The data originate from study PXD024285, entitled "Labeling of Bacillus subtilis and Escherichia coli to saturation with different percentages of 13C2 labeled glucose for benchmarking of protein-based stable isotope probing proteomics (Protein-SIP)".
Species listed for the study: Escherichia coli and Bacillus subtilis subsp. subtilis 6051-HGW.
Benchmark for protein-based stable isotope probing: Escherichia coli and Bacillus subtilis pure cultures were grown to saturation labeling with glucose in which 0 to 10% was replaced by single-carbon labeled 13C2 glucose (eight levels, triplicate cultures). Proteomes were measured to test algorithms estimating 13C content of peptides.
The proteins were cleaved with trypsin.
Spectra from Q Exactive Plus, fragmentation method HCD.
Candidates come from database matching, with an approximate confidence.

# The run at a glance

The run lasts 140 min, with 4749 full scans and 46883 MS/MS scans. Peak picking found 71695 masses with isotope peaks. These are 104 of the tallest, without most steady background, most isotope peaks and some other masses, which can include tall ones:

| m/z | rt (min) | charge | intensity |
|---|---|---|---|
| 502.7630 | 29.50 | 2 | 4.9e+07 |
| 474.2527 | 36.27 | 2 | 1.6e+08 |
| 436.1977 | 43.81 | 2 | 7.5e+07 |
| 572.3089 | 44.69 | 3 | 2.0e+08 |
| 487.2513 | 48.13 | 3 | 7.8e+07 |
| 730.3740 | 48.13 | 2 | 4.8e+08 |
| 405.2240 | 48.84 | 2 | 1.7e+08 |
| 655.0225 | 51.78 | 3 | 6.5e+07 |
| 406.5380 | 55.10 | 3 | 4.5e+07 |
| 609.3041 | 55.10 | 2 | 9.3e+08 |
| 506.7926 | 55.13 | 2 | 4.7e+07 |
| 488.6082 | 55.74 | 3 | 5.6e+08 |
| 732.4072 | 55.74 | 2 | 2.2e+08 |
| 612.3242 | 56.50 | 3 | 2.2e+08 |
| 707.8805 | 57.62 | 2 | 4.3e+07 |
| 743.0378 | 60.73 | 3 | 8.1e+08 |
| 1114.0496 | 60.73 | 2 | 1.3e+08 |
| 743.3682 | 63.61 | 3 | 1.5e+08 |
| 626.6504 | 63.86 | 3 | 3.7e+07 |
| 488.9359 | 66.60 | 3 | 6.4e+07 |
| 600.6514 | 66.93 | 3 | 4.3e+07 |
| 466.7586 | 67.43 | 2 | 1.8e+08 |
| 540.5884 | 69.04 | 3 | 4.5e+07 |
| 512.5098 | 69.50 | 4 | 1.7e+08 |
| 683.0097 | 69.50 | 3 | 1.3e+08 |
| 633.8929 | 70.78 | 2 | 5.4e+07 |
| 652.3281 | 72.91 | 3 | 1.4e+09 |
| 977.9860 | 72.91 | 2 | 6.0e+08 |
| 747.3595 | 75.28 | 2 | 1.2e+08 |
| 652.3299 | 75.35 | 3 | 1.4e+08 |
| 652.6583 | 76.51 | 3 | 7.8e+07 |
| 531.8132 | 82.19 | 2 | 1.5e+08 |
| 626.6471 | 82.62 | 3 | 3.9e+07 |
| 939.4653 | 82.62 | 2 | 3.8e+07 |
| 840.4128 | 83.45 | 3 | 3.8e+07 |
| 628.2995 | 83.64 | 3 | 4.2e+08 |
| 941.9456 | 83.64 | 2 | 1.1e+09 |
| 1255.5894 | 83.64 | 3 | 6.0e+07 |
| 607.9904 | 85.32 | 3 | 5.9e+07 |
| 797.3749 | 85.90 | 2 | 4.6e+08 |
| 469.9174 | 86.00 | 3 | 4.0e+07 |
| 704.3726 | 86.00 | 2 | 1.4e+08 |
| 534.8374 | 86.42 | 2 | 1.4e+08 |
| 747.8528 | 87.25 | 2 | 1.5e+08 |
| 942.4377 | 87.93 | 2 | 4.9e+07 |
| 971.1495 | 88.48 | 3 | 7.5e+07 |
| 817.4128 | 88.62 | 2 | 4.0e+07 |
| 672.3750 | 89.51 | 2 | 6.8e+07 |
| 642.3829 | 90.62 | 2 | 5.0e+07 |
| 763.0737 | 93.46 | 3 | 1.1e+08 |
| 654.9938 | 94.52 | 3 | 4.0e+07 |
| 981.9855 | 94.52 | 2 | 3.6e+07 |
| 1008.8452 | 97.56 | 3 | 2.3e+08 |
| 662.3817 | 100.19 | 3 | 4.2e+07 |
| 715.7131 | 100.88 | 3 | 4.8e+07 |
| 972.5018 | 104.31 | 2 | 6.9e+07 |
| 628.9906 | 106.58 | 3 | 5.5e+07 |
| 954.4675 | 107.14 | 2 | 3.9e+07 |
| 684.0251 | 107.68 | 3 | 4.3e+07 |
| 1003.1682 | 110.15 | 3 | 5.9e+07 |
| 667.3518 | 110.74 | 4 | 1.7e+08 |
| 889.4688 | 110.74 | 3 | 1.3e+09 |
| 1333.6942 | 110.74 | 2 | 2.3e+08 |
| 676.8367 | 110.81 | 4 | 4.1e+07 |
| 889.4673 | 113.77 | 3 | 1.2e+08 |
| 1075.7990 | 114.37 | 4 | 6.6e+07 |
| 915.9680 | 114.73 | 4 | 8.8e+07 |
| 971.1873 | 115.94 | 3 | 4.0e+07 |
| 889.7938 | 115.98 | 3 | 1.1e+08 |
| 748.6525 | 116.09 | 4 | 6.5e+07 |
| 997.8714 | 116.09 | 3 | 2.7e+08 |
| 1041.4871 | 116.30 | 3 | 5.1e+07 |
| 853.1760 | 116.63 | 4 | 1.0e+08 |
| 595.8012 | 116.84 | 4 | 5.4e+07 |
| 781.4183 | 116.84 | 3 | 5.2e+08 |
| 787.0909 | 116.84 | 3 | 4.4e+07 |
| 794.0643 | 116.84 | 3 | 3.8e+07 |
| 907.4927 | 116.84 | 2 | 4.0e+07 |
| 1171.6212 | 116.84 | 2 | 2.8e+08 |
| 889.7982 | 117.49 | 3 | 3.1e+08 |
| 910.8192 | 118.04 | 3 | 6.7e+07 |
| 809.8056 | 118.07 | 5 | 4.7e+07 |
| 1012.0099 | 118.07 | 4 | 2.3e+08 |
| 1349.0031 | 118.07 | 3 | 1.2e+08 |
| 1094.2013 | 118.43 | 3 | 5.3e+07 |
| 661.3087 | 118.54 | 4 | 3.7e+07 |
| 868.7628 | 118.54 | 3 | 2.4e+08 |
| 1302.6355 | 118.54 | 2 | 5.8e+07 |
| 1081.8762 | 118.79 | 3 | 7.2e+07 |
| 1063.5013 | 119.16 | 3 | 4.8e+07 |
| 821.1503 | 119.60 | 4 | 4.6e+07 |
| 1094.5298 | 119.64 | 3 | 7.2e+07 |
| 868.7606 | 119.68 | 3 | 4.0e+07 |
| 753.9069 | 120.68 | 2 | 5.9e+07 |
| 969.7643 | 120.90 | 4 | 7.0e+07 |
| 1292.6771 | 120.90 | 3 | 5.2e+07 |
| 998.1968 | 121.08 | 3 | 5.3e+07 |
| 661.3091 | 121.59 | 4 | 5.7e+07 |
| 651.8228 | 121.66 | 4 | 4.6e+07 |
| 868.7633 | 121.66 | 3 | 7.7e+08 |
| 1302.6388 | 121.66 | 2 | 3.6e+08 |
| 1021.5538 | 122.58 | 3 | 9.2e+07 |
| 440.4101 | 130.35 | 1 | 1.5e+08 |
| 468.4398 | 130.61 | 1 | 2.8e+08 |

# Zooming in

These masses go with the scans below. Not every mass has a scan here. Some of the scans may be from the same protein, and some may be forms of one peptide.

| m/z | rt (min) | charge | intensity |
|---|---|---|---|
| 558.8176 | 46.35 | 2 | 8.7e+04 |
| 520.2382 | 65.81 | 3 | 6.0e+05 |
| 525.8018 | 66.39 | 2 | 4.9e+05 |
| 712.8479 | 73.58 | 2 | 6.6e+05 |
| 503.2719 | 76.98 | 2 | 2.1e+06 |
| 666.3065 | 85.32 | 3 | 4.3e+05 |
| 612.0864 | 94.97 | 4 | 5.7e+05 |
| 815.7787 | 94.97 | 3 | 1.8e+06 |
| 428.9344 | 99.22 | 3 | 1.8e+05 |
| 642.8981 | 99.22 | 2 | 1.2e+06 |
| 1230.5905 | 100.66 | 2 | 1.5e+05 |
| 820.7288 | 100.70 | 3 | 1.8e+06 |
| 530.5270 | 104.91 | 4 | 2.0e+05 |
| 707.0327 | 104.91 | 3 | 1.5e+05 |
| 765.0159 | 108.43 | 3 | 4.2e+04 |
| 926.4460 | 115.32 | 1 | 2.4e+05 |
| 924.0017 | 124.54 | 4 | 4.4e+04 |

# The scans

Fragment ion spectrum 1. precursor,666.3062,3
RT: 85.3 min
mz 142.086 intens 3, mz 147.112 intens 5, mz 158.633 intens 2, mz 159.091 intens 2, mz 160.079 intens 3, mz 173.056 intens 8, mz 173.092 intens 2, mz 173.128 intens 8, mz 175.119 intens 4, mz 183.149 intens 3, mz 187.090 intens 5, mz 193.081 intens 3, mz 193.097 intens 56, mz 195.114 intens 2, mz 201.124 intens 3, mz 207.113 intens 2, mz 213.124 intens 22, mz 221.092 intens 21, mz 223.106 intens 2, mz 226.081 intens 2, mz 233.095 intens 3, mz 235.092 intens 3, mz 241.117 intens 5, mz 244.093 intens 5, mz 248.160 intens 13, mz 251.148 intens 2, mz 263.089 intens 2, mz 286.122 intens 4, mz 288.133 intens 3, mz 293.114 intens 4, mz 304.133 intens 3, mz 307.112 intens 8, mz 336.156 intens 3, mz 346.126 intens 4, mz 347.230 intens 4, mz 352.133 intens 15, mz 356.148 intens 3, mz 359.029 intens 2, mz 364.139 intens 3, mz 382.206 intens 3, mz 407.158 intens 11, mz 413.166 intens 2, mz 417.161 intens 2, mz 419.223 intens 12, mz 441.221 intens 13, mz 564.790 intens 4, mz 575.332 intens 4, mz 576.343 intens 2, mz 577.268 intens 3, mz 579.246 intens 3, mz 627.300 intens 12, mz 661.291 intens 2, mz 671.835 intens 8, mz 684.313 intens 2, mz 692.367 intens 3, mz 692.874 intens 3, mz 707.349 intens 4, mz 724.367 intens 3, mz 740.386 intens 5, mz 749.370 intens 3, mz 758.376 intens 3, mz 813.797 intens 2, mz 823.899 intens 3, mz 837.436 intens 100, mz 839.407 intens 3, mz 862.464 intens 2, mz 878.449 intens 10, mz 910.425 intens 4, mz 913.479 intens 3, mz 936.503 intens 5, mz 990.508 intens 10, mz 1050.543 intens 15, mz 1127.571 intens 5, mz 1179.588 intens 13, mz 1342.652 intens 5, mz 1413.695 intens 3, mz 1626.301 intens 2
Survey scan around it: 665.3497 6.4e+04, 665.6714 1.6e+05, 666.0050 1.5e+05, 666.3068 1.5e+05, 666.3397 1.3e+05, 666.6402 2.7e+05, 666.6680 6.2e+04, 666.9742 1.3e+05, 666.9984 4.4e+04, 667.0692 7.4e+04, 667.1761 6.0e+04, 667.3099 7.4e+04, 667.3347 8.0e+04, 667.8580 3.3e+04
Call: GYMMTAYENVPLWHER [confident, 99%]
Source protein: Adenylosuccinate lyase (purB, P12047)
Labelled peaks:
- y1, 175.119
- y3, 441.221
- y4, 627.300
- y5, 740.386
- y6, 837.436
- y6^2+, 419.223
- y7, 936.503
- y8, 1050.543
- y9, 1179.588
- y10, 1342.652
- y10^2+, 671.835
- y11, 1413.695
- y11^2+, 707.349
- b2, 221.092
- b3, 352.133
- y12-NH3^2+, 749.370
- a2, 193.097
- internal TA, 173.092
- internal EN-H2O, 226.081
- internal MT, 233.095
- internal MM-CO, 235.092
- internal EN, 244.093
- internal MM, 263.089
- internal MTA-H2O, 286.122
- internal YE, 293.114
- internal MTA, 304.133
- internal TAY, 336.156
- internal MMT-H2O, 346.126
- internal MMT, 364.139
- internal YEN, 407.158
- immonium W, 159.091

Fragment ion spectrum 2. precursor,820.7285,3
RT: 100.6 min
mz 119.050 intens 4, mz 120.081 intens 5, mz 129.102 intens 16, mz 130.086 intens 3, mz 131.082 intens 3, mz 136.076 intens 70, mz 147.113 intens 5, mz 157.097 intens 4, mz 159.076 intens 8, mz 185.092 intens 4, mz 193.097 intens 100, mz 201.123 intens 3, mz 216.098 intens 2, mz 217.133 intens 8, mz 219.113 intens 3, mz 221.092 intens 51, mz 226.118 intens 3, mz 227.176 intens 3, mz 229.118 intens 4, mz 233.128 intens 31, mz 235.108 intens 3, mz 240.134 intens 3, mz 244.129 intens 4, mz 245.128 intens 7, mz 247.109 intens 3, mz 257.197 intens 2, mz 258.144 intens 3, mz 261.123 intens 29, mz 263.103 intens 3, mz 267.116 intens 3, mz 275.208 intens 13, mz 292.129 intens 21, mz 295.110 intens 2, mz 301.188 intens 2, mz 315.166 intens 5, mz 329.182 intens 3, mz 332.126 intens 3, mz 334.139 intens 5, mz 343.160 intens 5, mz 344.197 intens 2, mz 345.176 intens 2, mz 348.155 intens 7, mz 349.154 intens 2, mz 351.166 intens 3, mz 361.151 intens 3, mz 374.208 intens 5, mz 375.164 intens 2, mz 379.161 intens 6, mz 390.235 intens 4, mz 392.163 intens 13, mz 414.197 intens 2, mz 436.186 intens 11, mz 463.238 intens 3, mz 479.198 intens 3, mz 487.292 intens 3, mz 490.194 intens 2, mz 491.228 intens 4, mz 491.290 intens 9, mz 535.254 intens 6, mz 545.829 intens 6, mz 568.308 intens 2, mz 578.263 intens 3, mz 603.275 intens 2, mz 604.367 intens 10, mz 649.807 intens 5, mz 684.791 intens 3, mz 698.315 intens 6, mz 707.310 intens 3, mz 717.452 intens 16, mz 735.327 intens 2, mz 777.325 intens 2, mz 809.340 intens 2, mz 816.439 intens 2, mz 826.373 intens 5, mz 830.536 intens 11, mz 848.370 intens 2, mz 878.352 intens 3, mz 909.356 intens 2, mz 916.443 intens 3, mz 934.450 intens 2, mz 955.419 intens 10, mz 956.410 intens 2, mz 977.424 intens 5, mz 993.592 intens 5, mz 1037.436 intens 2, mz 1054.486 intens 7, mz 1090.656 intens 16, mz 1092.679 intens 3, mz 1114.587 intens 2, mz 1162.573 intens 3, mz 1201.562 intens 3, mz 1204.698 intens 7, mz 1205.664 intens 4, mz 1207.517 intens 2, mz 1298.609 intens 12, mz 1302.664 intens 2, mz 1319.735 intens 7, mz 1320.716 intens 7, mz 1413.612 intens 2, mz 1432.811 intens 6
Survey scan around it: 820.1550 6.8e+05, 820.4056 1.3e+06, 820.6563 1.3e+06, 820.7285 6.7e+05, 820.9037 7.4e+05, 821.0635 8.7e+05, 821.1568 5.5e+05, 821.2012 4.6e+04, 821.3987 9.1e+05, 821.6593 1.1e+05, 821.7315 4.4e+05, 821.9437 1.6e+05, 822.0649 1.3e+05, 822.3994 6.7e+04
Call: ISGAVGTYANIDPFVEQYVC[Carbamidomethyl]EK [confident, 99%]
Source protein: Adenylosuccinate lyase (purB, P12047)
Labelled peaks:
- y1, 147.113
- y3, 436.186
- y4, 535.254
- y5, 698.315
- y6, 826.373
- y7, 955.419
- y8, 1054.486
- y9, 1201.562
- y10, 1298.609
- y10^2+, 649.807
- b2, 201.123
- b3, 258.144
- b4, 329.182
- b12, 1162.573
- y1-H2O, 129.102
- y1-NH3, 130.086
- b3-H2O, 240.134
- b7-H2O, 568.308
- b10-H2O, 916.443
- a4, 301.188
- internal SGA, 216.098
- internal SGAV, 315.166
- internal NID, 343.160
- internal PFV, 344.197
- internal ANID, 414.197
- immonium F, 120.081
- immonium Y, 136.076

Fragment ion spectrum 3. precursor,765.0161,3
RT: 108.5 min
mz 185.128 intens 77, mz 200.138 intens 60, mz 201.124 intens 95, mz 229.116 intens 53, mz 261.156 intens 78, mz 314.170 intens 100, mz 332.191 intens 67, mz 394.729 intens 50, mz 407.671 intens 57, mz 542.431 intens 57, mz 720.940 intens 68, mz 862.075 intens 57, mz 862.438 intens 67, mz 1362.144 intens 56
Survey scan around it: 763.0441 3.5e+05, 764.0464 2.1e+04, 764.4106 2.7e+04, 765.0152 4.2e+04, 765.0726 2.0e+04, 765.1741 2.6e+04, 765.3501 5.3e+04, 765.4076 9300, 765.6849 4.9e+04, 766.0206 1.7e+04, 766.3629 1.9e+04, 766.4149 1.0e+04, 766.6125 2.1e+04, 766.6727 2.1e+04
Call: AIEINGFEDDLEDLEEEAKN [possible, 60%]
Source protein: Phage-like element PBSX protein XkdN (xkdN, P54333), if the peptide is right
Labelled peaks:
- y2, 261.156
- y3, 332.191
- b2, 185.128
- b3, 314.170

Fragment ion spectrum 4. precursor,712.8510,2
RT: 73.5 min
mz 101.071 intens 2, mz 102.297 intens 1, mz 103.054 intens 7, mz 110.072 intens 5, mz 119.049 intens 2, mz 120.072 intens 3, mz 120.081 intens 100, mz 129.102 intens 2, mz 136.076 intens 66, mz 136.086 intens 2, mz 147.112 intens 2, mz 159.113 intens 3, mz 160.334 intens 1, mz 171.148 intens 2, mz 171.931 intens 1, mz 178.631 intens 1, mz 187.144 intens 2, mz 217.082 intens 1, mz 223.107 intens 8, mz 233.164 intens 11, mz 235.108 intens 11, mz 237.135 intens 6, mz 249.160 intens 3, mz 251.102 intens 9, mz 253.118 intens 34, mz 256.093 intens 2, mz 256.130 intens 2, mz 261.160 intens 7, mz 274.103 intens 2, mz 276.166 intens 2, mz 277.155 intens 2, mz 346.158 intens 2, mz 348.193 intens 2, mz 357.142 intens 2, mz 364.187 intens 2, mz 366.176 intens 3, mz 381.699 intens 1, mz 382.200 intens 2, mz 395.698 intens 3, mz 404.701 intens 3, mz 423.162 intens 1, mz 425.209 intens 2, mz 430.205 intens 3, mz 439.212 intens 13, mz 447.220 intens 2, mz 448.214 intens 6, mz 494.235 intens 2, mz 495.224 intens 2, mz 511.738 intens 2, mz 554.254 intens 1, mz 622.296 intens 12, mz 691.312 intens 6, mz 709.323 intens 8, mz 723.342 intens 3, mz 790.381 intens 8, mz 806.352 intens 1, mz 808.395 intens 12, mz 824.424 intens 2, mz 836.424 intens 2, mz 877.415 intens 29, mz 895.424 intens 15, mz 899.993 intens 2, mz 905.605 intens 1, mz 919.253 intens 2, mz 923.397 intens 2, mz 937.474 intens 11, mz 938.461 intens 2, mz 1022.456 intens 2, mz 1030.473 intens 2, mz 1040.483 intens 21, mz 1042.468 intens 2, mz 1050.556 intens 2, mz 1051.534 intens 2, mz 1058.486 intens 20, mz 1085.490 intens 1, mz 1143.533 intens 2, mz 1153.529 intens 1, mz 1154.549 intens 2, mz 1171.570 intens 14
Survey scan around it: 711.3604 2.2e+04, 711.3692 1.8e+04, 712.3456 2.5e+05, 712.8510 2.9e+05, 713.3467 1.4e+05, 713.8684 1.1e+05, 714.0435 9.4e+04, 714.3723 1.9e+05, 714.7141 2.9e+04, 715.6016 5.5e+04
Call: VHEQQSVSYLFS via the M+1 peak [probable, 85%]
Labelled peaks:
- y2, 253.118
- b2, 237.135
- b3, 366.176
- b4, 494.235
- b5, 622.296
- b6, 709.323
- b7, 808.395
- b7^2+, 404.701
- b8, 895.424
- b8^2+, 448.214
- b9, 1058.486
- b10, 1171.570
- y2-H2O, 235.108
- y3-H2O, 348.193
- b6-H2O, 691.312
- b6-H2O^2+, 346.158
- b7-H2O, 790.381
- b7-H2O^2+, 395.698
- b8-H2O, 877.415
- b8-H2O^2+, 439.212
- b9-H2O, 1040.483
- b10-NH3, 1154.549
- internal SY-CO, 223.107
- internal LF-CO, 233.164
- internal YL-CO, 249.160
- internal SY, 251.102
- internal LF, 261.160
- internal YL, 277.155
- internal SYL, 364.187
- immonium Q, 101.071
- immonium H, 110.072
- immonium F, 120.081
- immonium Y, 136.076

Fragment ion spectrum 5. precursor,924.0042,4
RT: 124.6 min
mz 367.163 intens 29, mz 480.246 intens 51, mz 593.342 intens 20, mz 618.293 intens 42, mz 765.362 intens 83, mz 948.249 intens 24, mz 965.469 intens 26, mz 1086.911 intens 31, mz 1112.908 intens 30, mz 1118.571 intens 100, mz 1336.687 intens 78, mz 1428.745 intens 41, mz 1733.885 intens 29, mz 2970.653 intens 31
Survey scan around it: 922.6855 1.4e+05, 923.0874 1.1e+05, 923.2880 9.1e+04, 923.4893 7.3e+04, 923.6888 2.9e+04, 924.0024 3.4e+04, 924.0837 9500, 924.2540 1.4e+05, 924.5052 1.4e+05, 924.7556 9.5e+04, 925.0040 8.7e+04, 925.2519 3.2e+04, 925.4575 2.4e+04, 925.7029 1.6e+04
Call: IILPDATIALNYMLNRFSNIVKNLTVFPENMK [possible, 60%]
Source protein: Adenylosuccinate lyase (purB, P12047), if the peptide is right
Labelled peaks:
- y5, 618.293
- y6, 765.362
- y8, 965.469
- y22^2+, 1336.687
- y24^2+, 1428.745
- y29^3+, 1118.571
- y30^2+, 1733.885

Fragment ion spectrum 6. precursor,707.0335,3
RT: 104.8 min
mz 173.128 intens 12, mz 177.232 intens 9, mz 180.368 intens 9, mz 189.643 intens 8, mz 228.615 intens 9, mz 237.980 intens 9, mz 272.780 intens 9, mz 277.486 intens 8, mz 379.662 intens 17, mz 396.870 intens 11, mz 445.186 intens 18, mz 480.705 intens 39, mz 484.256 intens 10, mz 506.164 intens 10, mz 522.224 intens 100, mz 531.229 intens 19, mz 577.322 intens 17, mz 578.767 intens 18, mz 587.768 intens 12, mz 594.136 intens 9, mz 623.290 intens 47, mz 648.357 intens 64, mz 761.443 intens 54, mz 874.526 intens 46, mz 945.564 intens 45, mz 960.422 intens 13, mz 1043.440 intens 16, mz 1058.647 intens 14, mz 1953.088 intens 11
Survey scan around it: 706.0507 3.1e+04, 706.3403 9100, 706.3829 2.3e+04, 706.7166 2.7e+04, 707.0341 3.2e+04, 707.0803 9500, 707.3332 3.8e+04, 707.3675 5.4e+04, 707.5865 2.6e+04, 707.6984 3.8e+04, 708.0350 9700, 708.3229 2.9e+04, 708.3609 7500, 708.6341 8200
Call: DRHADYMATLALIATSIEK [confident, 99%]
Source protein: Adenylosuccinate lyase (purB, P12047)
Labelled peaks:
- y5, 577.322
- y6, 648.357
- y7, 761.443
- y8, 874.526
- y9, 945.564
- y10, 1058.647
- b6^2+, 379.662
- b7^2+, 445.186
- b8^2+, 480.705
- b9^2+, 531.229
- b10^2+, 587.768
- b11^2+, 623.290
- b9-H2O, 1043.440
- b9-H2O^2+, 522.224
- b10-H2O^2+, 578.767

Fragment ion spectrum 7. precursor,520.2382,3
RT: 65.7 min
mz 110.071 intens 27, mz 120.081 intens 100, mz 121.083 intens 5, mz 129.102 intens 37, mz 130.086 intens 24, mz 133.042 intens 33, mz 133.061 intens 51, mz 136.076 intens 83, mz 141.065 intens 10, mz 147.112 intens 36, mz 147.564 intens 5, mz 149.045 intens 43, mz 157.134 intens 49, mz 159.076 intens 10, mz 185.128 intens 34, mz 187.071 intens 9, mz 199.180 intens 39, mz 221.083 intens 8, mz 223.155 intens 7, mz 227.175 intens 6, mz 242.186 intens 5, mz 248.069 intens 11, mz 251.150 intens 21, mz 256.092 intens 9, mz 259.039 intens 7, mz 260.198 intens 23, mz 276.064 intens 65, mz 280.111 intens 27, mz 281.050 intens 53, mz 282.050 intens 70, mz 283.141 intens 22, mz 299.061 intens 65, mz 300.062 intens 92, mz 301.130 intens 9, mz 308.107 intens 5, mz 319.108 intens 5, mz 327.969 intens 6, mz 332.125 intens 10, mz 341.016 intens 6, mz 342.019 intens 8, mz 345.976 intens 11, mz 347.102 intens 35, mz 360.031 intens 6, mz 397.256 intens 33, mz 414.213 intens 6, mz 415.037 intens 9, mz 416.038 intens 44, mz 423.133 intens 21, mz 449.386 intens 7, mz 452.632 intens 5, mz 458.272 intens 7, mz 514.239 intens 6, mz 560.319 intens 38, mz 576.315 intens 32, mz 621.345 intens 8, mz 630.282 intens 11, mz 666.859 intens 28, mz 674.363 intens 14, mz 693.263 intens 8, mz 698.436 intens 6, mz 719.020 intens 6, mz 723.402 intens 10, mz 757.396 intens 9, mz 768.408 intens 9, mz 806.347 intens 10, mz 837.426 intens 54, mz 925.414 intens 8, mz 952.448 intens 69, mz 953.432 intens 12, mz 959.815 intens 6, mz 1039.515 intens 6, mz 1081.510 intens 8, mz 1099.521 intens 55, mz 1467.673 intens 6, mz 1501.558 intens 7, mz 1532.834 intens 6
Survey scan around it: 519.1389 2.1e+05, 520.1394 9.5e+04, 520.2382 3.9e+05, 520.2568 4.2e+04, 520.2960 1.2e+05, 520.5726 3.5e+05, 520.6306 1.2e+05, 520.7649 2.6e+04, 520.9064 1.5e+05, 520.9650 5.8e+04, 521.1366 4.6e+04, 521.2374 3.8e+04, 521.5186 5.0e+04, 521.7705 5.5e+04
Call: IADC[Carbamidomethyl]FDYNYHLK [confident, 99%]
Source protein: Adenylosuccinate lyase (purB, P12047)
Labelled peaks:
- y1, 147.112
- y2, 260.198
- y3, 397.256
- y4, 560.319
- y5, 674.363
- y6, 837.426
- y7, 952.448
- y8, 1099.521
- y9^2+, 630.282
- b2, 185.128
- y1-H2O, 129.102
- y1-NH3, 130.086
- y2-H2O, 242.186
- y8-H2O, 1081.510
- a2, 157.134
- prec-H2O^3+, 514.239
- internal ADC[Carbamidomethyl], 347.102
- internal YHL, 414.213
- internal DC[Carbamidomethyl]F, 423.133
- immonium H, 110.071
- immonium F, 120.081
- immonium C(cam), 133.042
- immonium Y, 136.076
- immonium F iso1, 121.083

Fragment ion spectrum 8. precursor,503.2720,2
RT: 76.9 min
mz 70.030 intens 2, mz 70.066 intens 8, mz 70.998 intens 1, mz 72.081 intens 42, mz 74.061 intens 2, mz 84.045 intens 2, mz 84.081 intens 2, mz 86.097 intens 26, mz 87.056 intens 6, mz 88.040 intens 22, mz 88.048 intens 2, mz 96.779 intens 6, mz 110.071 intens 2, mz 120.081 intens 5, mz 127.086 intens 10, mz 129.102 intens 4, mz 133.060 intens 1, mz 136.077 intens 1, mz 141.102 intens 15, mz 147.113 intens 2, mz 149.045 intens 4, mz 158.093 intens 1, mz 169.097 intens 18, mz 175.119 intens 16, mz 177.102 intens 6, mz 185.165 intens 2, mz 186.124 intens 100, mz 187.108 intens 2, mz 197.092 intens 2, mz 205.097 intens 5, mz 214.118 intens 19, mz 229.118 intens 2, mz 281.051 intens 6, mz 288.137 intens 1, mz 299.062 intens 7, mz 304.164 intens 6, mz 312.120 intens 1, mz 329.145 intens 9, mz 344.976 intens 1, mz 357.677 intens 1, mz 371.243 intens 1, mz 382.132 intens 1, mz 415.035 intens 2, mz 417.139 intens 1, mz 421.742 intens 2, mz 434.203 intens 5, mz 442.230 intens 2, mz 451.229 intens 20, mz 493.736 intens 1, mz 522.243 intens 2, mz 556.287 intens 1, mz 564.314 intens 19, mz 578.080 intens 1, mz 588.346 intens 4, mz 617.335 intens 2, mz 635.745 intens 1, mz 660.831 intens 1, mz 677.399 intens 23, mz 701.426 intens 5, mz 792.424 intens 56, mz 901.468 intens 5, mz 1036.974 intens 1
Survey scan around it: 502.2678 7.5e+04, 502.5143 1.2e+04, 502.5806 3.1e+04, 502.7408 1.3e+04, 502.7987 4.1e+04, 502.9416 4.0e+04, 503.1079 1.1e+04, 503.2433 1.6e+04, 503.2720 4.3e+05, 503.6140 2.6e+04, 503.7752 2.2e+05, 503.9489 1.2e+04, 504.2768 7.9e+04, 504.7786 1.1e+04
Call: NVDLIFER [confident, 99%]
Source protein: Adenylosuccinate lyase (purB, P12047)
Labelled peaks:
- y1, 175.119
- y2, 304.164
- y3, 451.229
- y4, 564.314
- y5, 677.399
- y6, 792.424
- b2, 214.118
- b3, 329.145
- b4, 442.230
- y1-NH3, 158.093
- y3-NH3, 434.203
- b2-NH3, 197.092
- b3-NH3, 312.120
- a1, 87.056
- a2, 186.124
- internal DL, 229.118
- immonium V, 72.081
- immonium E-H2O, 84.045
- immonium L/I, 86.097
- immonium D, 88.040
- immonium F, 120.081

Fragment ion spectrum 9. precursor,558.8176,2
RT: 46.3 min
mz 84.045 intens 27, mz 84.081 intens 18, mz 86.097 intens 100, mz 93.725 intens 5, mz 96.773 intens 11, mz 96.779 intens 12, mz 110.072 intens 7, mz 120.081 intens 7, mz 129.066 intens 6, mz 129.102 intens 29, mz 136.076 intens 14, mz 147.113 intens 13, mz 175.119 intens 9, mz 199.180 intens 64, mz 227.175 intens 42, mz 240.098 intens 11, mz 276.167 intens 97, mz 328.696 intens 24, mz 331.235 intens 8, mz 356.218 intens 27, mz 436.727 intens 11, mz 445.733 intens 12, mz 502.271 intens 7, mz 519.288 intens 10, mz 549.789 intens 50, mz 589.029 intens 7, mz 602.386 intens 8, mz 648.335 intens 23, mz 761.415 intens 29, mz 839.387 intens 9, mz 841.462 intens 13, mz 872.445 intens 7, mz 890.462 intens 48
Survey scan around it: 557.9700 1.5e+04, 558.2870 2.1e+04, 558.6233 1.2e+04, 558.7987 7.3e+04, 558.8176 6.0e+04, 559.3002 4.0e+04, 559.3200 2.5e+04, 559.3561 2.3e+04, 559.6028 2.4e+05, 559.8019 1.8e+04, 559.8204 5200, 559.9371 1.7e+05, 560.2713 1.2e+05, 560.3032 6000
Call: ILEIEKDTR [confident, 99%]
Source protein: Adenylosuccinate lyase (purB, P12047)
Labelled peaks:
- y1, 175.119
- y2, 276.167
- y4, 519.288
- y5, 648.335
- y6, 761.415
- y7, 890.462
- y7^2+, 445.733
- y8^2+, 502.271
- b2, 227.175
- b3, 356.218
- b7, 841.462
- y7-H2O, 872.445
- y7-H2O^2+, 436.727
- a2, 199.180
- immonium E-H2O, 84.045
- immonium K-NH3, 84.081
- immonium L/I, 86.097

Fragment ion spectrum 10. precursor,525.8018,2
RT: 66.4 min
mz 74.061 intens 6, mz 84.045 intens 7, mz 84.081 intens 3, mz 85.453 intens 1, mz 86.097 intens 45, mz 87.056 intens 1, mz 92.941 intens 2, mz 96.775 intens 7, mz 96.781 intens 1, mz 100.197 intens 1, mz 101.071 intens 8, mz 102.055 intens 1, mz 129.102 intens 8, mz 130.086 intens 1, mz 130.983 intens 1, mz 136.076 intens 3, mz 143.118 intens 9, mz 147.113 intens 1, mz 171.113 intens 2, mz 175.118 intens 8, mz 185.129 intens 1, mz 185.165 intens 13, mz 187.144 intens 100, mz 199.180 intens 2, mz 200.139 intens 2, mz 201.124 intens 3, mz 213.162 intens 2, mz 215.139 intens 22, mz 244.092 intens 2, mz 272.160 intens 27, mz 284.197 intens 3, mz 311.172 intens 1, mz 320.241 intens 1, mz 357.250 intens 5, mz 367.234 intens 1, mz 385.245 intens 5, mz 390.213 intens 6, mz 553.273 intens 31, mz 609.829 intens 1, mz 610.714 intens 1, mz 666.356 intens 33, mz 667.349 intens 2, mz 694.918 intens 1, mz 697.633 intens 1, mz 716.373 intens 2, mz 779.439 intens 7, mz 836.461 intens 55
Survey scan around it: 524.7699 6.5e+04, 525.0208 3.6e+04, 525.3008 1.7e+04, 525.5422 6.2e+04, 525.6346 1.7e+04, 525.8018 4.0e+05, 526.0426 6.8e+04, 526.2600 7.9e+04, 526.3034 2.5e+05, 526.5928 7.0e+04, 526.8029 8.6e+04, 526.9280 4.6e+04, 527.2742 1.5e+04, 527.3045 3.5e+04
Call: TLGLIYSQR [confident, 99%]
Source protein: Adenylosuccinate lyase (purB, P12047)
Labelled peaks:
- y1, 175.118
- y3, 390.213
- y4, 553.273
- y5, 666.356
- y6, 779.439
- y7, 836.461
- b2, 215.139
- b3, 272.160
- b4, 385.245
- b4-H2O, 367.234
- a1, 74.061
- a2, 187.144
- a4, 357.250
- internal LG-CO, 143.118
- internal LG, 171.113
- internal LGL, 284.197
- immonium Q-NH3, 84.045
- immonium L/I, 86.097
- immonium Q, 101.071
- immonium Y, 136.076

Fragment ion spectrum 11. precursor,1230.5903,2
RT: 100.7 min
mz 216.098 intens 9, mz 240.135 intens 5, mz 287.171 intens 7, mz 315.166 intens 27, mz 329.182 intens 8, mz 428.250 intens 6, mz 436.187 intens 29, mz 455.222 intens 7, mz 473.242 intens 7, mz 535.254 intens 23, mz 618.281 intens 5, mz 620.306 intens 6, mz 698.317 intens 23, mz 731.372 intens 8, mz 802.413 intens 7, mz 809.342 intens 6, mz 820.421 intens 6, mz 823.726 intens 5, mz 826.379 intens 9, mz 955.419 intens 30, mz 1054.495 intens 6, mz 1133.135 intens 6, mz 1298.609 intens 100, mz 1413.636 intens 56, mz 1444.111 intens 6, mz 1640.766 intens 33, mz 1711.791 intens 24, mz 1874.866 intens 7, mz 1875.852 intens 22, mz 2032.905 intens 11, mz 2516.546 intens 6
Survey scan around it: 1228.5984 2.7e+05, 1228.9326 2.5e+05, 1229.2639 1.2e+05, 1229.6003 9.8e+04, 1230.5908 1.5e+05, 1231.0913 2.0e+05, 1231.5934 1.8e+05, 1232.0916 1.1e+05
The same neutral mass as scan 2, at another charge and at about the same time. Recurring here: scan 2's b4, y3, y4, y5, y6, y7, y8 and y10.
Call: ISGAVGTYANIDPFVEQYVC[Carbamidomethyl]EK [confident, 99%]
Source protein: Adenylosuccinate lyase (purB, P12047)
Labelled peaks:
- y3, 436.187
- y4, 535.254
- y5, 698.317
- y6, 826.379
- y7, 955.419
- y8, 1054.495
- y10, 1298.609
- y11, 1413.636
- y13, 1640.766
- y14, 1711.791
- y15, 1874.866
- b4, 329.182
- b5, 428.250
- b9, 820.421
- y6-NH3, 809.342
- b3-H2O, 240.135
- b8-H2O, 731.372
- b9-H2O, 802.413
- internal SGA, 216.098
- internal SGAV, 315.166
- internal IDPF, 473.242

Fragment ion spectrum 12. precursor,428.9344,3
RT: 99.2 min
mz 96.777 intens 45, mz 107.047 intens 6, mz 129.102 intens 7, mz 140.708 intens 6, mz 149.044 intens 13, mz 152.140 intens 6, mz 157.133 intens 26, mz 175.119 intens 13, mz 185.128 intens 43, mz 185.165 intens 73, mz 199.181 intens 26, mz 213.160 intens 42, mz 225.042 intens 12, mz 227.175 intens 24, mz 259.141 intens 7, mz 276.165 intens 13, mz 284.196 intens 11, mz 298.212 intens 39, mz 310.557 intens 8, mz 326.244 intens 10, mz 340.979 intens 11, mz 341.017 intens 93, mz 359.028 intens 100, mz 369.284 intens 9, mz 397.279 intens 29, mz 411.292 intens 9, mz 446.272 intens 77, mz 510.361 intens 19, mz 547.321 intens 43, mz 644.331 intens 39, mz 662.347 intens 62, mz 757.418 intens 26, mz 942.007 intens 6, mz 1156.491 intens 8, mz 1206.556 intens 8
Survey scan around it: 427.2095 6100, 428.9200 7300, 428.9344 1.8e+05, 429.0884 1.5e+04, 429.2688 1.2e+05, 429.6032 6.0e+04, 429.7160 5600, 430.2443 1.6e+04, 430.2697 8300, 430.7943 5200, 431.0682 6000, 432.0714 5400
Call: VLLALIDTGLTR [confident, 99%]
Source protein: Adenylosuccinate lyase (purB, P12047)
Labelled peaks:
- y1, 175.119
- y2, 276.165
- y4, 446.272
- y5, 547.321
- y6, 662.347
- b2, 213.160
- b3, 326.244
- b4, 397.279
- b5, 510.361
- y2-NH3, 259.141
- y6-H2O, 644.331
- y7-H2O, 757.418
- a2, 185.165
- a4, 369.284
- internal LA-CO, 157.133
- internal LA, 185.128
- internal LL-CO, 199.181
- internal LL, 227.175
- internal LLA, 298.212

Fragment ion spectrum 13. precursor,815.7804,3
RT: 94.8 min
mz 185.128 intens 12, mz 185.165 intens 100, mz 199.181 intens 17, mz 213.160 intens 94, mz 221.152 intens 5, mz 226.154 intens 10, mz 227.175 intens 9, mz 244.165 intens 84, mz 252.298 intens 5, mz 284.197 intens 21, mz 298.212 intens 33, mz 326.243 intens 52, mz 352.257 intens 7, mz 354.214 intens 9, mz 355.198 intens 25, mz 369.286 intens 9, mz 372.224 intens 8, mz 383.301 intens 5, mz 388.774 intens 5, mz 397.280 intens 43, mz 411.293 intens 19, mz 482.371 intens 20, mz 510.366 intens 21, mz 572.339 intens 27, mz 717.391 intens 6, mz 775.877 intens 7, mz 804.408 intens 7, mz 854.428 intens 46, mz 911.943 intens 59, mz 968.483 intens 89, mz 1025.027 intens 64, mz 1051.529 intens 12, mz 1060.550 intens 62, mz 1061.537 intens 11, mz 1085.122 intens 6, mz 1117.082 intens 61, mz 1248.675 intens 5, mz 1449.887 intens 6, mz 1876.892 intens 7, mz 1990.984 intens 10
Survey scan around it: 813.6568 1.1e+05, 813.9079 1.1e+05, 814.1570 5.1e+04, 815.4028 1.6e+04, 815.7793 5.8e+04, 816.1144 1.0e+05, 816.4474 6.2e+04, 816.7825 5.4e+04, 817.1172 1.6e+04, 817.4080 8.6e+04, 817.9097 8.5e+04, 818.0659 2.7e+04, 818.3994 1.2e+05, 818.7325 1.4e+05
Against scan 12, this peptide measures about 1160.54 Da heavier. Recurring here: scan 12's b2, b3, b4 and b5.
Call: VLLALIDTGLTREEAYDTVQPK [probable, 90%]
Source protein: Adenylosuccinate lyase (purB, P12047)
Labelled peaks:
- y2, 244.165
- y3, 372.224
- y5, 572.339
- y15^2+, 854.428
- y16^2+, 911.943
- y17^2+, 968.483
- y18^2+, 1025.027
- y19^2+, 1060.550
- y20^2+, 1117.082
- b2, 213.160
- b3, 326.243
- b4, 397.280
- b5, 510.366
- y2-H2O, 226.154
- y3-H2O, 354.214
- y3-NH3, 355.198
- y19-H2O^2+, 1051.529
- a2, 185.165
- a4, 369.286
- a5, 482.371
- internal LA, 185.128
- internal LL-CO, 199.181
- internal LL, 227.175
- internal LLA, 298.212
- internal LLAL, 411.293

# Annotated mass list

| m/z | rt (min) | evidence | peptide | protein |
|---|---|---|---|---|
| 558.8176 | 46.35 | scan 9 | ILEIEKDTR | purB |
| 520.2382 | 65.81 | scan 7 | IADC[Carbamidomethyl]FDYNYHLK | purB |
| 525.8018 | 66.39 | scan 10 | TLGLIYSQR | purB |
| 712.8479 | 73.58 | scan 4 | VHEQQSVSYLFS via the M+1 peak | - |
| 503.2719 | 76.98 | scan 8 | NVDLIFER | purB |
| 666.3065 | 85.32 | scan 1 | GYMMTAYENVPLWHER | purB |
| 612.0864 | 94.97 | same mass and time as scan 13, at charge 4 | VLLALIDTGLTREEAYDTVQPK | purB |
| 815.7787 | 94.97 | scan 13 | VLLALIDTGLTREEAYDTVQPK | purB |
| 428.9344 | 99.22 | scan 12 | VLLALIDTGLTR | purB |
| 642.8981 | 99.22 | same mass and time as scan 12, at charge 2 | VLLALIDTGLTR | purB |
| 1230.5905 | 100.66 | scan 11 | ISGAVGTYANIDPFVEQYVC[Carbamidomethyl]EK | purB |
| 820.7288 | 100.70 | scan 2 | ISGAVGTYANIDPFVEQYVC[Carbamidomethyl]EK | purB |
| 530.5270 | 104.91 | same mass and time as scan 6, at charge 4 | DRHADYMATLALIATSIEK | purB |
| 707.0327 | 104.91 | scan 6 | DRHADYMATLALIATSIEK | purB |
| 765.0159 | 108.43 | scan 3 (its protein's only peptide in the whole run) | AIEINGFEDDLEDLEEEAKN (uncertain) | xkdN, if the peptide is right (rests on one peptide) |
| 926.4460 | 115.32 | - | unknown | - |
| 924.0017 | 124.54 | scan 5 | IILPDATIALNYMLNRFSNIVKNLTVFPENMK (uncertain) | purB, if the peptide is right |

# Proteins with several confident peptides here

- Scans 1, 2, 6, 7, 8, 9, 10, 11, 12 and 13: 9 peptides of Adenylosuccinate lyase (purB, P12047). These scans cover residues 59-67, 180-201, 217-235, 286-301, 348-378 and 408-427 of its 431 residues. Scan 5 may belong here too.